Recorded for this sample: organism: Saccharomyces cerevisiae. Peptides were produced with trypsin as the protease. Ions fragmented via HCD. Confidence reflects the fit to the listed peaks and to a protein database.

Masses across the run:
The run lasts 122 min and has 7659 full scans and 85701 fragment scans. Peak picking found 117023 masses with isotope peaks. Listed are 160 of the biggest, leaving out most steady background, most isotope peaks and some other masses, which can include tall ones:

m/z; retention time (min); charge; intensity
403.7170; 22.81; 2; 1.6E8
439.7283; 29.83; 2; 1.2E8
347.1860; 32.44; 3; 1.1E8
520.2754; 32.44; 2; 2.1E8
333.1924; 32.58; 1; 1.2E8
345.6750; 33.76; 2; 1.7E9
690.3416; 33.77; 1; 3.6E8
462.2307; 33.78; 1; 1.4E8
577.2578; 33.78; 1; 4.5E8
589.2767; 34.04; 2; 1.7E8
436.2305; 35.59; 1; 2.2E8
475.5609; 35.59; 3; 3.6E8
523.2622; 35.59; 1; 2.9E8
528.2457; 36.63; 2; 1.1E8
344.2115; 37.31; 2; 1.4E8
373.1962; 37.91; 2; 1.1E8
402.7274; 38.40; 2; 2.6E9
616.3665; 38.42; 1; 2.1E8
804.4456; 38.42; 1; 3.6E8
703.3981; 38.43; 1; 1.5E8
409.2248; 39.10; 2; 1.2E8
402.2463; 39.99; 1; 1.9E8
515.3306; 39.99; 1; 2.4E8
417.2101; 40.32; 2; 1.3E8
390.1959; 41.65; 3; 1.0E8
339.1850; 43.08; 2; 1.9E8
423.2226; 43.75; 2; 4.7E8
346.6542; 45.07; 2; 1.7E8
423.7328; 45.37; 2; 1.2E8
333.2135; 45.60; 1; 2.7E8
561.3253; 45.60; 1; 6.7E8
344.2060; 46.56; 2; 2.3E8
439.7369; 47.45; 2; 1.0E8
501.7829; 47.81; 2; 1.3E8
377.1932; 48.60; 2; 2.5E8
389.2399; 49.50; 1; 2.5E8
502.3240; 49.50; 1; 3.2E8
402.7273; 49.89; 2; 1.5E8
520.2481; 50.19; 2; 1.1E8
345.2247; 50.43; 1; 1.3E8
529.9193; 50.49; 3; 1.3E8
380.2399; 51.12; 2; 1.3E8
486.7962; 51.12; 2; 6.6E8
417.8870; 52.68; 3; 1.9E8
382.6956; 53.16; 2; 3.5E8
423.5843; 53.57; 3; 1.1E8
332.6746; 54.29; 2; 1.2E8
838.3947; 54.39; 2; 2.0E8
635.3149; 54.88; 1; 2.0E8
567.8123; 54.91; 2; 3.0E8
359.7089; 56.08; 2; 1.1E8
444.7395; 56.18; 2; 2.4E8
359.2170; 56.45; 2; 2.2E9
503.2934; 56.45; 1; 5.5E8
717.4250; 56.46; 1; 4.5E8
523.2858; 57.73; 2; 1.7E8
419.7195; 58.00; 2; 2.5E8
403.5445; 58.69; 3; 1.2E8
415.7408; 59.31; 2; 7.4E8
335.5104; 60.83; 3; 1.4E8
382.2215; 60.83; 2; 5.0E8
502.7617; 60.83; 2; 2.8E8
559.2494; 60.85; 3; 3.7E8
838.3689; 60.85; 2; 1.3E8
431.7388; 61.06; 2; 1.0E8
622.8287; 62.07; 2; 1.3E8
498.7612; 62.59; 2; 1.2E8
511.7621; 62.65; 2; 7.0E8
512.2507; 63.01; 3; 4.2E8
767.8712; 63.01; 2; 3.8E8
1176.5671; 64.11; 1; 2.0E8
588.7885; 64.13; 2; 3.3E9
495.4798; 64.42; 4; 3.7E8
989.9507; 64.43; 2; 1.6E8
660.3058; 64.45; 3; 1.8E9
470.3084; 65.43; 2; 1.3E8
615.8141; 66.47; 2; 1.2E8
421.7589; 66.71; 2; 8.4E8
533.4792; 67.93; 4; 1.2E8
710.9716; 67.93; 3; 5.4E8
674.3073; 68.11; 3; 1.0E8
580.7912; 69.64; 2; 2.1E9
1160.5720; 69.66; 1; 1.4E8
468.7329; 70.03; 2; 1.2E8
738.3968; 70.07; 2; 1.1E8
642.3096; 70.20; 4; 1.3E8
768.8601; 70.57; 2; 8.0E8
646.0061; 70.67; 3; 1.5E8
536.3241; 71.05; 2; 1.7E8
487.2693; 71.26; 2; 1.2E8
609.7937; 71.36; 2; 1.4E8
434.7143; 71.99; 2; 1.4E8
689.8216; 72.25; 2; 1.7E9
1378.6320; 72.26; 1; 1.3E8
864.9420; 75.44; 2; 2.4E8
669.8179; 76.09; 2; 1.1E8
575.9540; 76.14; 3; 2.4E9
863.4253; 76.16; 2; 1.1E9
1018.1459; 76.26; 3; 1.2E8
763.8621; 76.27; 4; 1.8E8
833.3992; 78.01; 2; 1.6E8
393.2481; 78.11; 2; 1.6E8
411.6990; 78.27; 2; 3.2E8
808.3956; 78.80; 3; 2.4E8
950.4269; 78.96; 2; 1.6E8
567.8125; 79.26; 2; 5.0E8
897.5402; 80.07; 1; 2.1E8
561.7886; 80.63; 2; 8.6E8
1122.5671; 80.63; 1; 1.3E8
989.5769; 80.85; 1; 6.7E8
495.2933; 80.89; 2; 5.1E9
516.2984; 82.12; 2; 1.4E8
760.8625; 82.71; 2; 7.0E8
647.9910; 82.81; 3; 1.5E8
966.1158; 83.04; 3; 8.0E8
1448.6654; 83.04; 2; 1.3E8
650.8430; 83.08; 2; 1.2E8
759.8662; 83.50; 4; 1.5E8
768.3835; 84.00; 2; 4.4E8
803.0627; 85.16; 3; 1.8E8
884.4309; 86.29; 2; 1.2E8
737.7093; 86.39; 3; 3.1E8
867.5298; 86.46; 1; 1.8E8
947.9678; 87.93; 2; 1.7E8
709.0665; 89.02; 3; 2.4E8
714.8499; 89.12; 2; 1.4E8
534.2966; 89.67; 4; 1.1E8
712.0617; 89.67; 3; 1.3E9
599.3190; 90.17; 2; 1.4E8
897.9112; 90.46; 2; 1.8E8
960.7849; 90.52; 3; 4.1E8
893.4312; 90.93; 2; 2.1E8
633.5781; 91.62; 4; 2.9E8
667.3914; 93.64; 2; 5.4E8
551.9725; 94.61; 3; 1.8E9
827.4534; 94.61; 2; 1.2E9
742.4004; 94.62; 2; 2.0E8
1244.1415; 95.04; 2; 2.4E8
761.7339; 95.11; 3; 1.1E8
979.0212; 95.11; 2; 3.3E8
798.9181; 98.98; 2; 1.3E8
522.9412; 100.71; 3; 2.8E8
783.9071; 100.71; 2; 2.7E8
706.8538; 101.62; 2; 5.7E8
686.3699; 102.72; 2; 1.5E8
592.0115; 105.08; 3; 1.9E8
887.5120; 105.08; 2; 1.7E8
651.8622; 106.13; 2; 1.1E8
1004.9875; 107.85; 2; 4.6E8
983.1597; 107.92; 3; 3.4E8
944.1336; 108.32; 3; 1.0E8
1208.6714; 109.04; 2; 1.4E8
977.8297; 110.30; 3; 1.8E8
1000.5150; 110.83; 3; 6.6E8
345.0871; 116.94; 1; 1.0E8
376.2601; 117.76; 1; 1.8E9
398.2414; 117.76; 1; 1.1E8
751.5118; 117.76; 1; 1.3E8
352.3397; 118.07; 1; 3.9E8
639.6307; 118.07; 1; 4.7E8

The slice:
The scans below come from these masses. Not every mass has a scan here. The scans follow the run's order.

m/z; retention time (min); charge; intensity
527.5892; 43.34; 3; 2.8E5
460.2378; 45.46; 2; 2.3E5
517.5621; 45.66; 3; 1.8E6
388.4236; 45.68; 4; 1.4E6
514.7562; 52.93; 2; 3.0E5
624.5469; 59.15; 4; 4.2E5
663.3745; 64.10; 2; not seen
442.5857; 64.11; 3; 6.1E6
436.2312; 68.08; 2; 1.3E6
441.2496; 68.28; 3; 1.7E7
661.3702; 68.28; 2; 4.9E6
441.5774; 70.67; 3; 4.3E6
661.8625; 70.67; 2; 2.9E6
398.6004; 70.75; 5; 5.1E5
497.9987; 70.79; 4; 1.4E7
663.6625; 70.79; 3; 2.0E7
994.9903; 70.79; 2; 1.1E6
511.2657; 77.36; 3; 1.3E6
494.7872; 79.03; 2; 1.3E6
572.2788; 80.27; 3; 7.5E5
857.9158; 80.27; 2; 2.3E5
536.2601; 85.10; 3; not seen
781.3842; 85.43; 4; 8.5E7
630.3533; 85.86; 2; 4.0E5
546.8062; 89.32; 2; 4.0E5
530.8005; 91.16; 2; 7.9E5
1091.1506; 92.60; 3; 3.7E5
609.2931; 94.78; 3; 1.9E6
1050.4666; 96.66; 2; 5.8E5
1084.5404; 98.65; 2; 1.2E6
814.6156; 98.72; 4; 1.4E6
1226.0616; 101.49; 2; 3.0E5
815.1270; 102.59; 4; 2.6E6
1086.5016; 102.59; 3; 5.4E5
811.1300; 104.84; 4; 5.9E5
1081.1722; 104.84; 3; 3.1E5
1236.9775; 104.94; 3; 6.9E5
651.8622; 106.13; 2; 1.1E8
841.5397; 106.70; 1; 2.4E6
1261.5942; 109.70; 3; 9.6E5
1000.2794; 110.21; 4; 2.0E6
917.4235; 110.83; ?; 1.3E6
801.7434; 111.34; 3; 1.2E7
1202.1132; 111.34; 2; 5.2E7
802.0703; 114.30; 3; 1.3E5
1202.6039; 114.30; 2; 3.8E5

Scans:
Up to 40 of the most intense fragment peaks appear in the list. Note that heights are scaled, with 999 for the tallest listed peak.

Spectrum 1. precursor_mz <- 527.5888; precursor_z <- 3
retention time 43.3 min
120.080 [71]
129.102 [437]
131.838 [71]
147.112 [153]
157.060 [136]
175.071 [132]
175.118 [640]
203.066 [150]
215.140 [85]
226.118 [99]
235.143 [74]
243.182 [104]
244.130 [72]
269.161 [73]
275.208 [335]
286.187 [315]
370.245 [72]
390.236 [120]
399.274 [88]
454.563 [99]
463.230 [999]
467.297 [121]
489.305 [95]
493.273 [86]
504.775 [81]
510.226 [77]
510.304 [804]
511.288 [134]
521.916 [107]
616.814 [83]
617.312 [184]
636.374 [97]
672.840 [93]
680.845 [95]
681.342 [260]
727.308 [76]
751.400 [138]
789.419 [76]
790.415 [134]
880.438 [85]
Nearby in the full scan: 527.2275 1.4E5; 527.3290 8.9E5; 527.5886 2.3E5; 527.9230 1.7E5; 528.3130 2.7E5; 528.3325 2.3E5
Potential peptides:
1. SDQQNKEDFVDKK (99%)
Assignments:
- 120.080: Imm-F
- 129.102: y1-H2O
- 147.112: y1
- 175.071: a2
- 203.066: b2
- 275.208: y2
- 390.236: y3
- 489.305: y4
- 504.775: y8^2
- 521.916: precursor-NH3^3
- 616.814: y10-H2O^2
- 617.312: y10-NH3^2
- 636.374: y5
- 680.845: y11-H2O^2
- 681.342: y11-NH3^2
- 751.400: y6
- 880.438: y7

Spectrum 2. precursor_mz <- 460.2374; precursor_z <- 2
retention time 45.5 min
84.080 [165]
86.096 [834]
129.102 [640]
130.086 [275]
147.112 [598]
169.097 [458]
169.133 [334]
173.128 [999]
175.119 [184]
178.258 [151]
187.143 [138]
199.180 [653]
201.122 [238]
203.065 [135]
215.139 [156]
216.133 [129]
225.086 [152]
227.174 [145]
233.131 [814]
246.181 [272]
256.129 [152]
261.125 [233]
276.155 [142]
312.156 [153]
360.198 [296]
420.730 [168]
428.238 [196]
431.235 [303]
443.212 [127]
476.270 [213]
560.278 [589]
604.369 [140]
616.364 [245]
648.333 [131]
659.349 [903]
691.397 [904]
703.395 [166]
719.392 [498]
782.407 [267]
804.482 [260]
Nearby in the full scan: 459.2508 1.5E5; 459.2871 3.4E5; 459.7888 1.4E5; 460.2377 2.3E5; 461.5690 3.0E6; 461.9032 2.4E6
Potential peptides:
1. M[+15.9949]IVEAANR (99%)
Assignments:
- 86.096: Imm-L/I
- 175.119: y1
- 233.131: a2
- 261.125: b2
- 360.198: b3
- 428.238: precursor-CH4SO^2
- 431.235: y4
- 560.278: b5
- 659.349: y6

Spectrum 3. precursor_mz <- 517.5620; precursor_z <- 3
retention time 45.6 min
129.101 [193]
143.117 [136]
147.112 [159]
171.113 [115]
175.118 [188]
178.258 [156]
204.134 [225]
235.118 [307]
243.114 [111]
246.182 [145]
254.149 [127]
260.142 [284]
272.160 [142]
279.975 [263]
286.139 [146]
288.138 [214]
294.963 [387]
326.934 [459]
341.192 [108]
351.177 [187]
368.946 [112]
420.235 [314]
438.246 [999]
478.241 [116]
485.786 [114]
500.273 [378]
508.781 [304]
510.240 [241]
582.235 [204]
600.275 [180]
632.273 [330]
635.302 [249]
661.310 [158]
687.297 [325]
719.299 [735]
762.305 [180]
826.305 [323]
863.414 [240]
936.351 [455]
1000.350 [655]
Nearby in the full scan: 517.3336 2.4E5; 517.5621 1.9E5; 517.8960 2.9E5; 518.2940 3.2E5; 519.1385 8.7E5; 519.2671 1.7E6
Potential peptides:
1. IC[+71.0371]EDM[+15.9949]RYDPHGK (90%)
Assignments:
- 129.101: y1-H2O
- 147.112: y1
- 204.134: y2
- 260.142: a2
- 288.138: b2
- 341.192: y3
- 420.235: y4-H2O
- 438.246: y4
- 478.241: y8-CH4SO^2
- 510.240: y8^2
- 582.235: internal DM[+15.9949]RY
- 600.275: y10-CH4SO^2
- 632.273: y10^2
- 687.297: y11-CH4SO^2
- 719.299: y11^2

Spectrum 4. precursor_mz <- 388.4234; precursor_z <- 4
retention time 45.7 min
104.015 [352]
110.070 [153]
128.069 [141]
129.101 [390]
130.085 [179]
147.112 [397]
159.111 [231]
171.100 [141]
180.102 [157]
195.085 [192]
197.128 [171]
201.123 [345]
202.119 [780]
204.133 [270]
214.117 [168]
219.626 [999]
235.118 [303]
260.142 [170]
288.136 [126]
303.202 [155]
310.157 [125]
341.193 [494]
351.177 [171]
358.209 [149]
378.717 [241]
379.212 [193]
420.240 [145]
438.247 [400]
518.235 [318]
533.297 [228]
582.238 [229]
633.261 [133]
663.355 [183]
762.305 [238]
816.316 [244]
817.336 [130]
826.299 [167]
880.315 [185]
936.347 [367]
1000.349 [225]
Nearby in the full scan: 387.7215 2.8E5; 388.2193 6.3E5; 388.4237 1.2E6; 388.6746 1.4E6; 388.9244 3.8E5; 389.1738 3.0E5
The same neutral mass as scan 3, at another charge and at about the same time. The peaks in common include that scan's b2, y1, y2, y3 and y4.
Potential peptides:
1. IC[+71.0371]EDM[+15.9949]RYDPHGK (90%)
Assignments:
- 110.070: Imm-H
- 129.101: y1-H2O
- 130.085: y1-NH3
- 147.112: y1
- 171.100: y3^2
- 204.133: y2
- 219.626: y4^2
- 260.142: a2
- 288.136: b2
- 341.193: y3
- 438.247: y4
- 817.336: b6-H2O

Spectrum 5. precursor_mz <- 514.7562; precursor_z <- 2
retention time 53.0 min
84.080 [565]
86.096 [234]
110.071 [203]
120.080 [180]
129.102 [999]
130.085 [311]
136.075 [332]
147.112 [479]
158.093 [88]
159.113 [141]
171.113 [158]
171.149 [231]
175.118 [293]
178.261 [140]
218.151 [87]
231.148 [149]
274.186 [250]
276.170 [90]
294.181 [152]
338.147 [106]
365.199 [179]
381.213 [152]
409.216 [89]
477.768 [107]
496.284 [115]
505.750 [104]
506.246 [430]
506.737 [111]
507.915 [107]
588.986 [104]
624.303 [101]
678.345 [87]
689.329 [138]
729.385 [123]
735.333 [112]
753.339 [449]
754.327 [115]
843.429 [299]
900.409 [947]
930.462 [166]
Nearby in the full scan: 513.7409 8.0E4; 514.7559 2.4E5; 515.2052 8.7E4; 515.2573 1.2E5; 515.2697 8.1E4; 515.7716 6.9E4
Potential peptides:
1. KFENESFK (99%)
Assignments:
- 84.080: Imm-K-NH3
- 120.080: Imm-F
- 129.102: y1-H2O
- 130.085: y1-NH3
- 147.112: y1
- 276.170: b2
- 294.181: y2
- 381.213: y3
- 505.750: precursor-H2O^2
- 506.246: precursor-NH3^2
- 624.303: y5
- 735.333: b6
- 753.339: y6
- 900.409: y7

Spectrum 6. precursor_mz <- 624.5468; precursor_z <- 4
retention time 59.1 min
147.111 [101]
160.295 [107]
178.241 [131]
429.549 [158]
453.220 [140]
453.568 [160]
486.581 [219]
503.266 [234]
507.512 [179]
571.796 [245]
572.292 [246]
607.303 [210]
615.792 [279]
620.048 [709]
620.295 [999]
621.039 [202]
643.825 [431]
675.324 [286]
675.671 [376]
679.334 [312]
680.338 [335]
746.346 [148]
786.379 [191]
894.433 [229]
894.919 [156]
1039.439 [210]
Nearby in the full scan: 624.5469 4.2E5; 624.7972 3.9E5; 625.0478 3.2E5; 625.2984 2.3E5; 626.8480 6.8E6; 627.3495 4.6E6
Potential peptides:
1. EENVHVSEDVAGSHGSFTNARPR (90%)
Assignments:
- 429.549: y12^3
- 503.266: y9^2
- 571.796: y10^2
- 572.292: y10^2 13C
- 620.048: precursor-H2O^4
- 620.295: precursor-NH3^4
- 643.825: y12^2
- 675.324: y19^3
- 679.334: y13^2
- 786.379: y15^2
- 894.433: y17^2
- 1039.439: b9

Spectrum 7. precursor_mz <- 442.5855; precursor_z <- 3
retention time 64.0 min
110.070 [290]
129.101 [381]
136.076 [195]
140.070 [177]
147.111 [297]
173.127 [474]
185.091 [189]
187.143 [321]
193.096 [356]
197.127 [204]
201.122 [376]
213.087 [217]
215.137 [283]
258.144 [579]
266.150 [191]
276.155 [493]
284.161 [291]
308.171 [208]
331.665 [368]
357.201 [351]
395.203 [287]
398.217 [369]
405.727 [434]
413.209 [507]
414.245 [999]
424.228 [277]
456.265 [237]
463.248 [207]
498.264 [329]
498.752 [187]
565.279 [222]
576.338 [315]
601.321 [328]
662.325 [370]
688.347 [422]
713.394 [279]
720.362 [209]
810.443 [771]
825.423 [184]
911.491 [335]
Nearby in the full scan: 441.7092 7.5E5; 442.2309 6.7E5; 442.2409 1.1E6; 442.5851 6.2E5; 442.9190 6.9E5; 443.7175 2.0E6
Potential peptides:
1. LTSITPHLGSATK (99%)
Assignments:
- 110.070: Imm-H
- 129.101: y1-H2O
- 147.111: y1
- 187.143: a2
- 197.127: b2-H2O
- 215.137: b2
- 258.144: internal LGS
- 284.161: b3-H2O
- 308.171: internal HLG
- 357.201: y7^2
- 395.203: internal HLGS
- 405.727: y8^2
- 463.248: y5
- 576.338: y6
- 713.394: y7
- 810.443: y8
- 911.491: y9

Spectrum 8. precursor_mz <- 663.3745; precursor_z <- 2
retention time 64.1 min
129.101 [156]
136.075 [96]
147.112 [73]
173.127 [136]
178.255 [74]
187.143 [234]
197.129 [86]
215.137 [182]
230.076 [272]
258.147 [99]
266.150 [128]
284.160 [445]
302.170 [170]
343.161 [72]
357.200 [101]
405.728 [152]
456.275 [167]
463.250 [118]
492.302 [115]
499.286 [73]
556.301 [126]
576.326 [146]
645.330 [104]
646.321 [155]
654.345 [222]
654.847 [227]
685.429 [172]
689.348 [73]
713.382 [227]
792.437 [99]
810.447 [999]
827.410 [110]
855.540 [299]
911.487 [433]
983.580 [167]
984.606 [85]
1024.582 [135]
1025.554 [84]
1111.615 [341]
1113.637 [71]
Same neutral mass as scan 7, at another charge and at about the same time. Recurring here: that scan's y1, y5, y6, y7, y7^2, y8, y8^2 and y9.
Potential peptides:
1. LTSITPHLGSATK (99%)
Assignments:
- 129.101: y1-H2O
- 147.112: y1
- 187.143: a2
- 197.129: b2-H2O
- 215.137: b2
- 284.160: b3-H2O
- 302.170: b3
- 357.200: y7^2
- 405.728: y8^2
- 463.250: y5
- 556.301: y11^2
- 576.326: y6
- 713.382: y7
- 792.437: y8-H2O
- 810.447: y8
- 911.487: y9
- 1024.582: y10
- 1111.615: y11

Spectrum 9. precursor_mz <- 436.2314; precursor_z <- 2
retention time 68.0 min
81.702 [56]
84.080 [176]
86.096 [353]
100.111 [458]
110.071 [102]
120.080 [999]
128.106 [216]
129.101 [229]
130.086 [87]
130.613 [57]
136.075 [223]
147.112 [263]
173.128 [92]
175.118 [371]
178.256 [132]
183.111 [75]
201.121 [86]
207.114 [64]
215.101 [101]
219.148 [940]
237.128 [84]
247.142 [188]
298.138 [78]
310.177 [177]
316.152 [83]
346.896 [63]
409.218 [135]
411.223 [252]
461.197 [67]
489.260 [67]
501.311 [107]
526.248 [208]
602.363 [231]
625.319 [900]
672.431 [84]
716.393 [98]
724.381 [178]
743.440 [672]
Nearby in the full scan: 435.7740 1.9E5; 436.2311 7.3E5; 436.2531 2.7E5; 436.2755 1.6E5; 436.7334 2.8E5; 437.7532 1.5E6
Potential peptides:
1. FVVDTYK (99%)
Assignments:
- 84.080: Imm-K-NH3
- 120.080: Imm-F
- 129.101: y1-H2O
- 130.086: y1-NH3
- 136.075: Imm-Y
- 147.112: y1
- 215.101: internal VD
- 219.148: a2
- 247.142: b2
- 298.138: internal VDT-H2O
- 310.177: y2
- 316.152: internal VDT
- 411.223: y3
- 526.248: y4
- 625.319: y5
- 724.381: y6

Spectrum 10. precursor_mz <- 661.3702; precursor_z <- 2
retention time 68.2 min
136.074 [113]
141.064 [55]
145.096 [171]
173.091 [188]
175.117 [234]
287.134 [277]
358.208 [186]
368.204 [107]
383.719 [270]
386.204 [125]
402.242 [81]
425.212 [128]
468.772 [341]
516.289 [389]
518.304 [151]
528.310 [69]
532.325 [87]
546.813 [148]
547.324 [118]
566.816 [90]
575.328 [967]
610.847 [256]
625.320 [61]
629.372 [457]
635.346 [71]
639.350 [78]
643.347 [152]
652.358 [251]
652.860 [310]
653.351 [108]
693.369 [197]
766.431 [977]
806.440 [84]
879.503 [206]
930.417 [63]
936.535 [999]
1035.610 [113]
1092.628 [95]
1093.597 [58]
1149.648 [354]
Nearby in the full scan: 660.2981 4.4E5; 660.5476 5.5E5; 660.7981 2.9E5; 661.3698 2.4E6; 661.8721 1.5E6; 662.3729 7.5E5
Potential peptides:
1. TAGGVGLHINNIR (99%)
Assignments:
- 145.096: a2
- 173.091: b2
- 175.117: y1
- 287.134: b4
- 358.208: a5
- 383.719: y6^2
- 386.204: b5
- 402.242: y3
- 425.212: b6-H2O
- 468.772: y8^2
- 516.289: y4
- 518.304: y9^2
- 546.813: y10^2
- 566.816: y11-NH3^2
- 575.328: y11^2
- 610.847: y12^2
- 629.372: y5
- 652.358: precursor-H2O^2
- 652.860: precursor-NH3^2
- 693.369: b8
- 766.431: y6
- 936.535: y8
- 1035.610: y9
- 1092.628: y10
- 1149.648: y11

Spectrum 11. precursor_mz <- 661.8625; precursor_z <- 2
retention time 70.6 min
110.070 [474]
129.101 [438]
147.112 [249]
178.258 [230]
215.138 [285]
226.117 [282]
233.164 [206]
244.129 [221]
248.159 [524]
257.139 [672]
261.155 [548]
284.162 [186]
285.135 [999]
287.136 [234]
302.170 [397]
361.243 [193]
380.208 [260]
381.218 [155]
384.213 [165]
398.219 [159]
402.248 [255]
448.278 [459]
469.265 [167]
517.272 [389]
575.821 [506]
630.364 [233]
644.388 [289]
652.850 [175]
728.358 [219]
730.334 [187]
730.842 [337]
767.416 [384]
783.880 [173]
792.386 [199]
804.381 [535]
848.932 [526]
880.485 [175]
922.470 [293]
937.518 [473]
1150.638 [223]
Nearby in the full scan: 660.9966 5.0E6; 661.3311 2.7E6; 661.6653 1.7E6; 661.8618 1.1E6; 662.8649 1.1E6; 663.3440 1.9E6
Relative to scan 10, the neutral mass is about 0.98 Da heavier. Recurring here: that scan's b4 and y3. Moved by the same mass, divided by the ion's charge: that scan's y4 to 517.272, y5 to 630.364, y6 to 767.416, y6^2 to 384.213, y8 to 937.518.
Potential peptides:
1. TAGGVGLHIN[+0.9840]NIR (98%)
Assignments:
- 110.070: Imm-H
- 287.136: b4
- 384.213: y6^2
- 402.248: y3
- 469.265: y8^2
- 517.272: y4
- 575.821: y11^2
- 630.364: y5
- 652.850: precursor-H2O^2
- 767.416: y6
- 937.518: y8
- 1150.638: y11

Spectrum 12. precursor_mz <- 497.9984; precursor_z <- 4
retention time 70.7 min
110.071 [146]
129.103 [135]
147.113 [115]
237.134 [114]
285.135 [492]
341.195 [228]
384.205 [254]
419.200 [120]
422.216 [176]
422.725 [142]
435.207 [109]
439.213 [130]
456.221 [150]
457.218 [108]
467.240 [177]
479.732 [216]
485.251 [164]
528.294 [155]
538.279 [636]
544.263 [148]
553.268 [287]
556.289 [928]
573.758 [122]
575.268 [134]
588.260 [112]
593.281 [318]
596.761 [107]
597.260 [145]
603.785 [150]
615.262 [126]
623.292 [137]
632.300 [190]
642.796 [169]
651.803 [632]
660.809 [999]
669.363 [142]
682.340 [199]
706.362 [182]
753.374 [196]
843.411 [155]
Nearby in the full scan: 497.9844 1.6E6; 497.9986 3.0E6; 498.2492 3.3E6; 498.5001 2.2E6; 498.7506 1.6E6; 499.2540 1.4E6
Potential peptides:
1. FHVTALGGTFDHIHDGHK (99%)
Assignments:
- 110.071: Imm-H
- 129.103: y1-H2O
- 147.113: y1
- 237.134: internal HV
- 285.135: b2
- 341.195: y3
- 384.205: b3
- 422.216: y7^2
- 456.221: y4
- 467.240: b4-H2O
- 479.732: y8^2
- 485.251: b4
- 528.294: a5
- 538.279: b5-H2O
- 544.263: y9-H2O^2
- 553.268: y9^2
- 556.289: b5
- 575.268: y5-H2O
- 593.281: y5
- 603.785: y10^2
- 623.292: y11-H2O^2
- 632.300: y11^2
- 651.803: y12-H2O^2
- 660.809: y12^2
- 669.363: b6
- 706.362: y6
- 843.411: y7

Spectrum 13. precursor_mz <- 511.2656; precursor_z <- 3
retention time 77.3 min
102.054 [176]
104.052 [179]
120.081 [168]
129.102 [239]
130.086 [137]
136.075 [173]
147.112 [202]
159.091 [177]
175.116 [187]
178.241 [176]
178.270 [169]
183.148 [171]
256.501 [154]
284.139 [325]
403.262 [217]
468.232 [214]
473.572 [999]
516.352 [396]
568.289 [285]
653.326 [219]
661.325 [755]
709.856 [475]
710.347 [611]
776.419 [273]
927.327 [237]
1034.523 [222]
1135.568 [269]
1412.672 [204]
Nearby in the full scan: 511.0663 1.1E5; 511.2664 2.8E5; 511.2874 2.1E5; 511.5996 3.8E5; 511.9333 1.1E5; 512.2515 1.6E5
Potential peptides:
1. LPWTEEEMIQKK (99%)
Assignments:
- 102.054: Imm-E
- 104.052: Imm-M
- 129.102: y1-H2O
- 130.086: y1-NH3
- 147.112: y1
- 159.091: Imm-W
- 183.148: a2
- 284.139: internal PW
- 403.262: y3
- 473.572: y11^3
- 516.352: y4
- 568.289: y9^2
- 661.325: y10^2
- 709.856: y11^2
- 1034.523: y8
- 1135.568: y9

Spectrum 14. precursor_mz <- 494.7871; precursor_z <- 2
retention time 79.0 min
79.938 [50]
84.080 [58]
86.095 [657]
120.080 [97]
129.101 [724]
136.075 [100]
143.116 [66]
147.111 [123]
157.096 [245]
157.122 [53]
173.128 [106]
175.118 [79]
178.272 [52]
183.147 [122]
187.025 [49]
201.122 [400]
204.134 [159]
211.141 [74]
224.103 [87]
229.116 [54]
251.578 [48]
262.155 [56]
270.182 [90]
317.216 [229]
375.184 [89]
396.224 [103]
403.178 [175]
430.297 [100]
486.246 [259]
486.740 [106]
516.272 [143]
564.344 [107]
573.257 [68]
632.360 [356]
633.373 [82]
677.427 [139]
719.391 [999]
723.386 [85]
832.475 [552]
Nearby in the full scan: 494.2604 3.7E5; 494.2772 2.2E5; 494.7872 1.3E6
Potential peptides:
1. GVISSDILGK (99%)
Assignments:
- 84.080: Imm-K-NH3
- 86.095: Imm-L/I
- 129.101: a2
- 147.111: y1
- 157.096: b2
- 173.128: internal IS-CO
- 201.122: internal IS
- 204.134: y2
- 229.116: internal DI
- 270.182: b3
- 317.216: y3
- 403.178: internal ISSD
- 430.297: y4
- 632.360: y6
- 719.391: y7
- 832.475: y8

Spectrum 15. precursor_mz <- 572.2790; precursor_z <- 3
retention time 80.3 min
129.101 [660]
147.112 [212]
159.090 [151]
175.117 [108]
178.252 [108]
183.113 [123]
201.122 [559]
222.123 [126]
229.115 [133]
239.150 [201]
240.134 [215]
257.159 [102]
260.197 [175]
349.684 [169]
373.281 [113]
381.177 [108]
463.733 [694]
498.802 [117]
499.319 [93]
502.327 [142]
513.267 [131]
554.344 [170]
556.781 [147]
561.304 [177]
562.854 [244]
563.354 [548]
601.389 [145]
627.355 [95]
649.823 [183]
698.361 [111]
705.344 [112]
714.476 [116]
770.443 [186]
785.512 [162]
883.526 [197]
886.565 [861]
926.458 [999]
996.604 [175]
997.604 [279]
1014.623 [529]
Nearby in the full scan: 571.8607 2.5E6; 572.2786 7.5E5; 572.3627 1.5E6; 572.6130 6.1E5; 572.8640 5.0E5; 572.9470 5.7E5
Potential peptides:
1. EVTSWSVPMHSAIDR (99%)
Assignments:
- 159.090: Imm-W
- 175.117: y1
- 201.122: a2
- 349.684: y6^2
- 463.733: y8^2
- 513.267: y9^2
- 556.781: y10^2
- 561.304: y5
- 649.823: y11^2
- 698.361: y6
- 926.458: y8

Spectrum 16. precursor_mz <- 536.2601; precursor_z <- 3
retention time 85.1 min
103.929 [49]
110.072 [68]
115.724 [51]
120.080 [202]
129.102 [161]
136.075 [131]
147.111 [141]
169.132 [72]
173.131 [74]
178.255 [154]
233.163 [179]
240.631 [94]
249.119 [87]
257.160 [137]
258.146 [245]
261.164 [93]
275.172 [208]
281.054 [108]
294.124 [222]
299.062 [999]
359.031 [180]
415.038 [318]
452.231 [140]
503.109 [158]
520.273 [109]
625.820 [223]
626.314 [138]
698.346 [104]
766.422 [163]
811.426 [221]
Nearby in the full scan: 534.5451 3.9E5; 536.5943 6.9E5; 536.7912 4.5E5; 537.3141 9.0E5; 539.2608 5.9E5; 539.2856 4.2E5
Potential peptides: not identified

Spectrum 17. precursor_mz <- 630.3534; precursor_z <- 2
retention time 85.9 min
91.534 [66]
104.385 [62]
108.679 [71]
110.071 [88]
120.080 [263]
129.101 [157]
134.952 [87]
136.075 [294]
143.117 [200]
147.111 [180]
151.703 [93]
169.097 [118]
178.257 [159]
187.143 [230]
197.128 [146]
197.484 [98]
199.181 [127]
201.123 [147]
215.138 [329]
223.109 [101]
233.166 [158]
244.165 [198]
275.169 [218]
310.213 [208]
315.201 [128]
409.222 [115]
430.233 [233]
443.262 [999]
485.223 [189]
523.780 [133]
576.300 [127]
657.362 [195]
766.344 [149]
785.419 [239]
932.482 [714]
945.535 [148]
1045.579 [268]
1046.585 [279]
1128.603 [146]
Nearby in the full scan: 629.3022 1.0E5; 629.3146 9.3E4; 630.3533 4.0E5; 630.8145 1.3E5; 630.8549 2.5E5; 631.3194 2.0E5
Potential peptides:
1. LTIFQQVDAPK (99%)
Assignments:
- 120.080: Imm-F
- 129.101: y1-H2O
- 147.111: y1
- 169.097: internal AP
- 187.143: a2
- 197.128: b2-H2O
- 215.138: b2
- 244.165: y2
- 310.213: b3-H2O
- 315.201: y3
- 430.233: y4
- 657.362: y6
- 785.419: y7
- 932.482: y8
- 1045.579: y9
- 1046.585: y9 13C
- 1128.603: y10-H2O

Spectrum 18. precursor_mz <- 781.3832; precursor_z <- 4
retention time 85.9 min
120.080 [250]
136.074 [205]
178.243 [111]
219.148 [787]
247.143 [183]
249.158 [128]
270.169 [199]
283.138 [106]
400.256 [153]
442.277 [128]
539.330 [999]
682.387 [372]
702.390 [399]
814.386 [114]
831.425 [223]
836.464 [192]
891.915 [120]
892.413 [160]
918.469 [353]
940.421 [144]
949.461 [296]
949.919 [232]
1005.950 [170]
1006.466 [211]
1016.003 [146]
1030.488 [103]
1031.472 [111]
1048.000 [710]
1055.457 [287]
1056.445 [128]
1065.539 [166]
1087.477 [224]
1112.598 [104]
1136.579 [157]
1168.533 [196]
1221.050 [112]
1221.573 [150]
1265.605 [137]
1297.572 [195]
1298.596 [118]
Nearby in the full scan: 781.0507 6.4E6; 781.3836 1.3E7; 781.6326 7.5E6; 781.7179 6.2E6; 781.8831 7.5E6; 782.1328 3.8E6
Potential peptides:
1. KLSAPGQPGLYIDQDELEIDEDEYKEK (90%)
Assignments:
- 136.074: Imm-Y
- 249.158: b5^2
- 283.138: internal PGQ
- 400.256: b4
- 682.387: b7
- 814.386: y20^3
- 836.464: b9
- 891.915: y14^2
- 892.413: y14^2 13C
- 940.421: y7
- 1005.950: y16^2
- 1055.457: y8
- 1087.477: y17^2
- 1112.598: b11
- 1168.533: y9
- 1221.050: y20^2
- 1297.572: y10

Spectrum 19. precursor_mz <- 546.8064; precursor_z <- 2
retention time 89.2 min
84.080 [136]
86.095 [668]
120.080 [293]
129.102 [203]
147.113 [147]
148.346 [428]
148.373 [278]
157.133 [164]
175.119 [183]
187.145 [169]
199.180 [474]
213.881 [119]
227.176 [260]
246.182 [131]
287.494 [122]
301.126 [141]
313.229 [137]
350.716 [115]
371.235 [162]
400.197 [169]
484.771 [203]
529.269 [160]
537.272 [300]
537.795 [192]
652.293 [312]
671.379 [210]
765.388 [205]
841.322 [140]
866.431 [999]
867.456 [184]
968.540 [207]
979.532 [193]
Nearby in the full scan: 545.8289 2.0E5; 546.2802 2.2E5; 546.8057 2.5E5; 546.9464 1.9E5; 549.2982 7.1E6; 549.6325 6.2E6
Potential peptides:
1. ILTIDFGGTR (99%)
Assignments:
- 86.095: Imm-L/I
- 120.080: Imm-F
- 175.119: y1
- 199.180: a2
- 227.176: b2
- 537.272: y5
- 537.795: precursor-H2O^2
- 652.293: y6
- 765.388: y7
- 866.431: y8
- 979.532: y9

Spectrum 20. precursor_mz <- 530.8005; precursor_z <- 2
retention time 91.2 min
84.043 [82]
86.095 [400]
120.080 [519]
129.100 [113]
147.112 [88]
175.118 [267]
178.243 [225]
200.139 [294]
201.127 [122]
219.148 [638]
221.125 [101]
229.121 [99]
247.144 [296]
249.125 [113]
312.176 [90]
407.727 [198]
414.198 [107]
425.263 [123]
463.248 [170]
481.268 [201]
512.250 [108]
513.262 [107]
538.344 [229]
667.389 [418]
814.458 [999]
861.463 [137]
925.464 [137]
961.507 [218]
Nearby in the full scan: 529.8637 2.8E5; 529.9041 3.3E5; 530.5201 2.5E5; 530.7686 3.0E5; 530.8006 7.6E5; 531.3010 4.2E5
Potential peptides:
1. VFFELLHR (99%)
Assignments:
- 84.043: Imm-E-H2O
- 86.095: Imm-L/I
- 120.080: Imm-F
- 175.118: y1
- 219.148: a2
- 247.144: b2
- 312.176: y2
- 407.727: y6^2
- 425.263: y3
- 481.268: y7^2
- 538.344: y4
- 667.389: y5
- 814.458: y6
- 961.507: y7

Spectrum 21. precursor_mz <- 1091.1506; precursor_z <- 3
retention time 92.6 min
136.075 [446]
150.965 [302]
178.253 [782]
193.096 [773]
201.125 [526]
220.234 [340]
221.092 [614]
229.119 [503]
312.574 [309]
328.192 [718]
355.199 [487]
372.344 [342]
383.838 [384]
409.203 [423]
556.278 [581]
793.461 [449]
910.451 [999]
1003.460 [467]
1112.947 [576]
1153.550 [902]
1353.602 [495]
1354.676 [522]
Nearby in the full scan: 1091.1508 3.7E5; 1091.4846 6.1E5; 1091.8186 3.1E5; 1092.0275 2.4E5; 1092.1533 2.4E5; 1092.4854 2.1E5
Potential peptides:
1. GYVTDMQHYQEM[+15.9949]YQQSINEPEKFFDK (30%)
2. GYVTDM[+15.9949]QHYQEMYQQSINEPEKFFDK (25%)
3. something else (45%)
The peaks do not settle the modification site.
Assignments (first sequence):
- 136.075: Imm-Y
- 193.096: a2
- 221.092: b2
- 355.199: internal PEK
- 409.203: y3
- 556.278: y4
- 910.451: y7
- 1153.550: y9

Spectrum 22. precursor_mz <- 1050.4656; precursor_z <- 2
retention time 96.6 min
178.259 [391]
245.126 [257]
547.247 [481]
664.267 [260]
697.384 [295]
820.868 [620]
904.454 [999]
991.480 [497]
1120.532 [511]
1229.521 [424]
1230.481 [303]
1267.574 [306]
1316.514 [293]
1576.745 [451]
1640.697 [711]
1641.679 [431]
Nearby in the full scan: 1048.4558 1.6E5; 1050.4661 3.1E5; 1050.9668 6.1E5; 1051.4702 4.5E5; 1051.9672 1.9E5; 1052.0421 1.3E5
Potential peptides:
1. GSDLSPFEM[+15.9949]ESPLFEENR (90%)
Assignments:
- 547.247: y4
- 820.868: y13^2
- 904.454: y7
- 991.480: y8
- 1120.532: y9
- 1267.574: y10

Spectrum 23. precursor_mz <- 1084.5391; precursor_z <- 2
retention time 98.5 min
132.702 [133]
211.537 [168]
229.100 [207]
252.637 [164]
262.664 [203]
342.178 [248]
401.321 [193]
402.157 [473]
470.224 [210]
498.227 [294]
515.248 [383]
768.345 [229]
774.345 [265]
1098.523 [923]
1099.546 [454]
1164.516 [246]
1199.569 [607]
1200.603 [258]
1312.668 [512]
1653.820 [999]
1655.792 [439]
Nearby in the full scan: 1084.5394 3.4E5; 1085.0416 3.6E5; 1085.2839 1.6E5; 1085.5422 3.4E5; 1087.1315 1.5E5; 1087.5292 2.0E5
Potential peptides:
1. TGNELPMILTPNIC[+71.0371]GPDPSK (45%)
2. TGNELPMILTPNLC[+71.0371]GPDPSK (45%)
These differ only by I and L, which have the same mass.
Assignments (first sequence):
- 229.100: internal PM
- 402.157: b4
- 498.227: b5-NH3
- 515.248: b5
- 774.345: y7
- 1098.523: y10
- 1199.569: y11
- 1312.668: y12
- 1653.820: y15

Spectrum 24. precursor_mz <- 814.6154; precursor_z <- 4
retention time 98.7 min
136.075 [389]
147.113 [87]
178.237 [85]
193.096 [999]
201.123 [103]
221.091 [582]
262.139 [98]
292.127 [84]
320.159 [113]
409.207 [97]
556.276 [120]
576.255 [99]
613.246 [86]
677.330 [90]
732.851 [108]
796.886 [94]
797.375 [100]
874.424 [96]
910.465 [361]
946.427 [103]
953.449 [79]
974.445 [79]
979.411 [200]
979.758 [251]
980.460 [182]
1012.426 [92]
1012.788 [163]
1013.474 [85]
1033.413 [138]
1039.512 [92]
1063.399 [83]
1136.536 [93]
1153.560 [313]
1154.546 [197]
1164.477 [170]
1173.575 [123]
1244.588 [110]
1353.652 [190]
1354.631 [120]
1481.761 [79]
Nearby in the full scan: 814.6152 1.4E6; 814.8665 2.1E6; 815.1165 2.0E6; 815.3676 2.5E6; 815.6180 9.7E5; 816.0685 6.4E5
Potential peptides:
1. GYVTDMQHYQEMYQQSINEPEKFFDK (90%)
Assignments:
- 136.075: Imm-Y
- 147.113: y1
- 193.096: a2
- 201.123: internal VT
- 221.091: b2
- 262.139: y2
- 292.127: internal YQ
- 320.159: b3
- 409.207: y3
- 556.276: y4
- 677.330: y11^2
- 732.851: y12-NH3^2
- 796.886: y13-NH3^2
- 910.465: y7
- 1039.512: y8
- 1136.536: y9-NH3
- 1153.560: y9
- 1164.477: b19-H2O^2
- 1353.652: y11

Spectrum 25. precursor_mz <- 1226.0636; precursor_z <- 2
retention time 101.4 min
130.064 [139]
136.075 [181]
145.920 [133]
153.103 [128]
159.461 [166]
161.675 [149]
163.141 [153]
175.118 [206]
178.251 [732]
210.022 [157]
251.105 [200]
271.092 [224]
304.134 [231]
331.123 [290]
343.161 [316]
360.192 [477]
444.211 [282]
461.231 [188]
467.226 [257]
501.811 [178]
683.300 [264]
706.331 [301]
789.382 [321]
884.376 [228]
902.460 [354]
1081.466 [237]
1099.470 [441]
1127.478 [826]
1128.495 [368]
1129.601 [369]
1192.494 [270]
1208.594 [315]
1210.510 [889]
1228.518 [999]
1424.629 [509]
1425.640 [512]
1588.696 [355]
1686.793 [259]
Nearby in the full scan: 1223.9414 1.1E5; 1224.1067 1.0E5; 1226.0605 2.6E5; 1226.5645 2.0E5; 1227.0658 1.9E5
Potential peptides:
1. ETVHESNSGWTPVYVTDNLATM (90%)
Assignments:
- 136.075: Imm-Y
- 251.105: y2
- 304.134: y3-H2O
- 331.123: internal ESN
- 343.161: internal DNL
- 360.192: internal PVY
- 444.211: internal TDNL
- 467.226: b4
- 683.300: b6
- 884.376: b8
- 1127.478: b10
- 1210.510: b11-H2O
- 1228.518: b11
- 1424.629: b13
- 1425.640: b13 13C
- 1686.793: b15

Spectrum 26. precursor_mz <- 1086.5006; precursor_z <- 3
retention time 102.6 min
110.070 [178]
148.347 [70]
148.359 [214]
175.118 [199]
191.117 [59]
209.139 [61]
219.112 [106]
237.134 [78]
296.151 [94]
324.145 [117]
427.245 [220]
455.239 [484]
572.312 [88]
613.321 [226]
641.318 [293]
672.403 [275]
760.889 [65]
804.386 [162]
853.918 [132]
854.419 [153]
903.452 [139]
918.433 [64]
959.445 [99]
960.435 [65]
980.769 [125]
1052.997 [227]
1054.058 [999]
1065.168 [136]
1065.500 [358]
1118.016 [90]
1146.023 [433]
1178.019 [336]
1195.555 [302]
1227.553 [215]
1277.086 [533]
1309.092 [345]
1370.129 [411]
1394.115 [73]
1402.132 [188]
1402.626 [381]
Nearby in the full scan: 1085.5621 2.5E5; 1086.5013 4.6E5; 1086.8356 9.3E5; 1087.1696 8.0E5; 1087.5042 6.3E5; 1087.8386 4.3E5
Potential peptides:
1. AFVHWYVGEGM[+15.9949]EEGEFTEAREDLAALER (90%)
Assignments:
- 110.070: Imm-H
- 175.118: y1
- 191.117: a2
- 219.112: b2
- 427.245: a4
- 455.239: b4
- 572.312: y10^2
- 613.321: a5
- 641.318: b5
- 672.403: y6
- 760.889: y13^2
- 804.386: b6
- 853.918: y15^2
- 854.419: y15^2 13C
- 903.452: b7
- 918.433: y16^2
- 980.769: y25^3
- 1065.168: precursor-CH4SO^3
- 1065.500: precursor-CH4SO^3 13C
- 1146.023: y21-CH4SO^2
- 1178.019: y21^2
- 1195.555: y22-CH4SO^2
- 1227.553: y22^2
- 1277.086: y23-CH4SO^2
- 1309.092: y23^2
- 1370.129: y24-CH4SO^2
- 1402.132: y24^2
- 1402.626: y24^2 13C

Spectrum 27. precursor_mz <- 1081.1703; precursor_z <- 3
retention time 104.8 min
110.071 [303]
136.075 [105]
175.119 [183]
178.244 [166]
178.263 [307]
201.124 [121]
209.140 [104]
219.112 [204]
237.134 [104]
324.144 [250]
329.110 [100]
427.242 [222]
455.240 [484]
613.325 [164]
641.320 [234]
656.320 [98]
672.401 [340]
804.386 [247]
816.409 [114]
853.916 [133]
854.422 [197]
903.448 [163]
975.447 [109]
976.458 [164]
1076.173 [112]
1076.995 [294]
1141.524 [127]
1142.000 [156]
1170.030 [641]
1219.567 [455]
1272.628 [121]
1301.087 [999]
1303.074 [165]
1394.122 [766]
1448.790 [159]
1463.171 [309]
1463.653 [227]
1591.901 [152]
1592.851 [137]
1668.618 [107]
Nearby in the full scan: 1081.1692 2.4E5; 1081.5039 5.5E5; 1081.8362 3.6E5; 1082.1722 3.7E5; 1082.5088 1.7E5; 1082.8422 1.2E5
Compared with scan 26, this peptide measures about 15.99 Da lighter. The peaks in common include scan 26's b2, b4, b5, b6, b7, y1, y6 and y15^2. Shifted by that mass, divided by the ion's charge: that scan's y21^2 to 1170.030, y22^2 to 1219.567, y23^2 to 1301.087, y24^2 to 1394.122, y25^3 to 975.447.
Potential peptides:
1. AFVHWYVGEGMEEGEFTEAREDLAALER (90%)
Assignments:
- 110.071: Imm-H
- 136.075: Imm-Y
- 175.119: y1
- 209.140: internal VH-CO
- 219.112: b2
- 237.134: internal VH
- 324.144: internal HW
- 427.242: a4
- 455.240: b4
- 613.325: a5
- 641.320: b5
- 672.401: y6
- 804.386: b6
- 816.409: y14-H2O^2
- 853.916: y15^2
- 854.422: y15^2 13C
- 903.448: b7
- 975.447: y25^3
- 1076.995: y19^2
- 1141.524: y20^2
- 1170.030: y21^2
- 1219.567: y22^2
- 1301.087: y23^2
- 1394.122: y24^2

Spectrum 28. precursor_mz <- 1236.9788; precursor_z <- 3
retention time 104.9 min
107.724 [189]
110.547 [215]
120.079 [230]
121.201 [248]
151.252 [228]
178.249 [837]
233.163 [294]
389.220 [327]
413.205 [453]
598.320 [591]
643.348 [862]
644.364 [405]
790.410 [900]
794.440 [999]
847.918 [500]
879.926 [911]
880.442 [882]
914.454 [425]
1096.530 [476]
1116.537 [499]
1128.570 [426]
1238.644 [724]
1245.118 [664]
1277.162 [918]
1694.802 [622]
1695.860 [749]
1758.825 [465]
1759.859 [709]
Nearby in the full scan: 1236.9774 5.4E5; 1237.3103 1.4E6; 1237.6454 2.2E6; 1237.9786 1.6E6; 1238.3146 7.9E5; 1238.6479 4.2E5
Potential peptides:
1. FLQNSNLGGIIPTVNGKPVPPM[+15.9949]LTSPNDFPNWVK isolated at M+1 (35%)
2. FLQNSNLGGIIPTVN[+0.9840]GKPVPPM[+15.9949]LTSPNDFPNWVK (15%)
3. something else (50%)
A deamidated peptide is hard to tell from a heavier isotope of the unmodified one.
Assignments (first sequence):
- 120.079: Imm-F
- 233.163: a2
- 389.220: b3
- 643.348: y5
- 790.410: y6
- 847.918: y15-CH4SO^2
- 879.926: y15^2
- 914.454: b9-NH3
- 1116.537: y9
- 1758.825: y15

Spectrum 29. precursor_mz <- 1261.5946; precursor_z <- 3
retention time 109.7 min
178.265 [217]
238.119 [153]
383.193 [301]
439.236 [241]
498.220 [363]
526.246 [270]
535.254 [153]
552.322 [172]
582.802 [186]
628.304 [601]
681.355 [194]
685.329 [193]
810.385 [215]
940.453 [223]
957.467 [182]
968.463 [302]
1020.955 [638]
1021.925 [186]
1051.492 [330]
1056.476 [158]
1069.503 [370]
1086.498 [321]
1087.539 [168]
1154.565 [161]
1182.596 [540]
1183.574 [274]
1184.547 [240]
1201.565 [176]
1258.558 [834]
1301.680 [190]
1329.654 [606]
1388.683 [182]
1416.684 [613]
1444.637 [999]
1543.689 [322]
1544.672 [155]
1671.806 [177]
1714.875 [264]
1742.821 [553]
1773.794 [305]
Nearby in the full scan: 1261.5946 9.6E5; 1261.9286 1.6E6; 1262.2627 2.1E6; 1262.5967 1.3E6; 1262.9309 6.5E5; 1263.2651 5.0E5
Potential peptides:
1. RVQEDGPWTLFSPSAAPGLDDVWGDEFEELYTR (99%)
Assignments:
- 383.193: internal PGLD
- 439.236: y3
- 498.220: internal PGLDD
- 526.246: b9-H2O^2
- 535.254: b9^2
- 552.322: y4
- 582.802: b10-H2O^2
- 628.304: b5
- 681.355: y5
- 685.329: b6
- 810.385: y6
- 940.453: y7-NH3
- 957.467: y7
- 968.463: b8
- 1020.955: y17^2
- 1051.492: b9-H2O
- 1056.476: y18^2
- 1069.503: b9
- 1086.498: y8
- 1182.596: b10
- 1258.558: y10
- 1329.654: b11
- 1388.683: a12
- 1416.684: b12
- 1444.637: y11
- 1543.689: y12
- 1671.806: b15
- 1742.821: b16
- 1773.794: y14

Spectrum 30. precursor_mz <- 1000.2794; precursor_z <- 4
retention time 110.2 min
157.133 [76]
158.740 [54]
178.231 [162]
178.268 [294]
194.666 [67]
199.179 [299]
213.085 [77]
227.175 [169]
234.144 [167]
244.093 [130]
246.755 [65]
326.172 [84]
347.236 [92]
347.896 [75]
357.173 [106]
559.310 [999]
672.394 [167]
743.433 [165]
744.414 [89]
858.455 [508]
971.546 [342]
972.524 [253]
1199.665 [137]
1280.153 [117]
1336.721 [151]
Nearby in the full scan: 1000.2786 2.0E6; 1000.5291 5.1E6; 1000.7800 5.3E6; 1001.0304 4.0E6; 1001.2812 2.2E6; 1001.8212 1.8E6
Potential peptides:
1. ILGTGGTIASKAIDSSQTAGYHVDLTIQDLLDAIPDISK (60%)
2. something else (40%)
Assignments:
- 199.179: a2
- 213.085: internal PD
- 227.175: b2
- 234.144: y2
- 244.093: internal QD
- 326.172: internal IPD
- 559.310: y5
- 672.394: y6
- 743.433: y7
- 858.455: y8
- 971.546: y9
- 1199.665: y11

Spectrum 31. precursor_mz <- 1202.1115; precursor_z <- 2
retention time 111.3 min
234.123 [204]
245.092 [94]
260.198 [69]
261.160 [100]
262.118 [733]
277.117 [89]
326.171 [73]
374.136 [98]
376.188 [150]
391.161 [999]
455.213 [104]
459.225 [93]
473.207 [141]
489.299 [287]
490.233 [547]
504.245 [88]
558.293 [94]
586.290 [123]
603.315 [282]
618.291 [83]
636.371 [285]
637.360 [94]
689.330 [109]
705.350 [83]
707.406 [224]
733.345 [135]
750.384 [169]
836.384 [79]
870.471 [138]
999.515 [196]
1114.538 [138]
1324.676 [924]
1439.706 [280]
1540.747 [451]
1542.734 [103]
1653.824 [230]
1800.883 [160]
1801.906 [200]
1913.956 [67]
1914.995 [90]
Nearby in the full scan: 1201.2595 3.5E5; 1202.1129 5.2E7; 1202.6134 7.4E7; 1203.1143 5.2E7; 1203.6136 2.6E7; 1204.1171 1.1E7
Potential peptides:
1. NFEVLFLTDPIDEYAFTQLK (99%)
Assignments:
- 234.123: a2
- 245.092: b2-NH3
- 260.198: y2
- 261.160: internal LF
- 262.118: b2
- 277.117: internal FE
- 326.171: internal DPI
- 374.136: b3-NH3
- 376.188: internal FEV
- 391.161: b3
- 455.213: internal PIDE
- 473.207: b4-NH3
- 489.299: y4
- 490.233: b4
- 586.290: b5-NH3
- 603.315: b5
- 636.371: y5
- 707.406: y6
- 733.345: b6-NH3
- 750.384: b6
- 870.471: y7
- 999.515: y8
- 1114.538: y9
- 1324.676: y11
- 1439.706: y12
- 1540.747: y13
- 1653.824: y14
- 1800.883: y15

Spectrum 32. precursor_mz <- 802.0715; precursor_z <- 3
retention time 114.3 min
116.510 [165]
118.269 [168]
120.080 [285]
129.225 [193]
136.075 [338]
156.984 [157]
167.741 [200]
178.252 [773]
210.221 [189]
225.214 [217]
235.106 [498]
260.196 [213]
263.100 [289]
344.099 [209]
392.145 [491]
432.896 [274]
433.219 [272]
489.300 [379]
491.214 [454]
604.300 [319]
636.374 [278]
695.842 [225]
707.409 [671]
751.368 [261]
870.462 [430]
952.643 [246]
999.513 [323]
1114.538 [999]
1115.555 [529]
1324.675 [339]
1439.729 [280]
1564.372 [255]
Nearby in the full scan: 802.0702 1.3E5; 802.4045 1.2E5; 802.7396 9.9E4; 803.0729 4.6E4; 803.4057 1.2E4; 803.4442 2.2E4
Against scan 31, the neutral mass is about 0.98 Da heavier. The peaks in common include that scan's y4, y5, y6, y7, y8, y9, y11 and y12. Shifted by that mass: that scan's b2 to 263.100, b3 to 392.145, b4 to 491.214, b5 to 604.300, b6 to 751.368.
Potential peptides:
1. N[+0.9840]FEVLFLTDPIDEYAFTQLK (95%)
Assignments:
- 120.080: Imm-F
- 136.075: Imm-Y
- 235.106: a2
- 260.196: y2
- 263.100: b2
- 392.145: b3
- 489.300: y4
- 491.214: b4
- 604.300: b5
- 636.374: y5
- 707.409: y6
- 751.368: b6
- 870.462: y7
- 999.513: y8
- 1114.538: y9
- 1324.675: y11
- 1439.729: y12

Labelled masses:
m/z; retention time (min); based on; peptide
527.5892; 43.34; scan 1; SDQQNKEDFVDKK
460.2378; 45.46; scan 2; M[+15.9949]IVEAANR
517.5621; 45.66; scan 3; IC[+71.0371]EDM[+15.9949]RYDPHGK
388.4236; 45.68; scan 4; IC[+71.0371]EDM[+15.9949]RYDPHGK
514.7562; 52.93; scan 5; KFENESFK
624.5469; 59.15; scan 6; EENVHVSEDVAGSHGSFTNARPR
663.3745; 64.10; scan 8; LTSITPHLGSATK
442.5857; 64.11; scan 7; LTSITPHLGSATK
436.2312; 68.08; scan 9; FVVDTYK
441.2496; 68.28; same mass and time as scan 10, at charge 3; TAGGVGLHINNIR
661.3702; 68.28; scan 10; TAGGVGLHINNIR
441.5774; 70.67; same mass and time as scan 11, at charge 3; TAGGVGLHIN[+0.9840]NIR
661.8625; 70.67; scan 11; TAGGVGLHIN[+0.9840]NIR
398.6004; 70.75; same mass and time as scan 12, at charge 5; FHVTALGGTFDHIHDGHK
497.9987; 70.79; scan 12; FHVTALGGTFDHIHDGHK
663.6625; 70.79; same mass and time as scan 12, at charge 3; FHVTALGGTFDHIHDGHK
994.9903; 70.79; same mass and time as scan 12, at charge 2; FHVTALGGTFDHIHDGHK
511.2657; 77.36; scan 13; LPWTEEEMIQKK
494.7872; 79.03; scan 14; GVISSDILGK
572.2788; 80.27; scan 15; EVTSWSVPMHSAIDR
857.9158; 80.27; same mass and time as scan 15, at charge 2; EVTSWSVPMHSAIDR
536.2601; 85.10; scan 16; unknown
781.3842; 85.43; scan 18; KLSAPGQPGLYIDQDELEIDEDEYKEK
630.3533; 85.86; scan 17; LTIFQQVDAPK
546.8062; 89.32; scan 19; ILTIDFGGTR
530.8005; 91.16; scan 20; VFFELLHR
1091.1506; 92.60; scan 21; GYVTDMQHYQEM[+15.9949]YQQSINEPEKFFDK (only a guess)
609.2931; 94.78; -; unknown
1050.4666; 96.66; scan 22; GSDLSPFEM[+15.9949]ESPLFEENR
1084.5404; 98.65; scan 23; TGNELPMILTPNIC[+71.0371]GPDPSK (I or L uncertain)
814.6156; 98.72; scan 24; GYVTDMQHYQEMYQQSINEPEKFFDK
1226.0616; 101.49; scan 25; ETVHESNSGWTPVYVTDNLATM
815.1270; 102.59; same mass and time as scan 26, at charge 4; AFVHWYVGEGM[+15.9949]EEGEFTEAREDLAALER
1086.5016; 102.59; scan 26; AFVHWYVGEGM[+15.9949]EEGEFTEAREDLAALER
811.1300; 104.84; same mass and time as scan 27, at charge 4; AFVHWYVGEGMEEGEFTEAREDLAALER
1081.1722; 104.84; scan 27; AFVHWYVGEGMEEGEFTEAREDLAALER
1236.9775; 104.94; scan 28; FLQNSNLGGIIPTVNGKPVPPM[+15.9949]LTSPNDFPNWVK isolated at M+1 (only a guess)
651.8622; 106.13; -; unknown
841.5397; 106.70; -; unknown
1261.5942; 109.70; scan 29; RVQEDGPWTLFSPSAAPGLDDVWGDEFEELYTR
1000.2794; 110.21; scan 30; ILGTGGTIASKAIDSSQTAGYHVDLTIQDLLDAIPDISK (uncertain)
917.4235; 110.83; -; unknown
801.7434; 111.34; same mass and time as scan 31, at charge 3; NFEVLFLTDPIDEYAFTQLK
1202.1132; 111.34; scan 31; NFEVLFLTDPIDEYAFTQLK
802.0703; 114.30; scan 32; N[+0.9840]FEVLFLTDPIDEYAFTQLK
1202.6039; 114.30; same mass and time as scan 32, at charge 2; N[+0.9840]FEVLFLTDPIDEYAFTQLK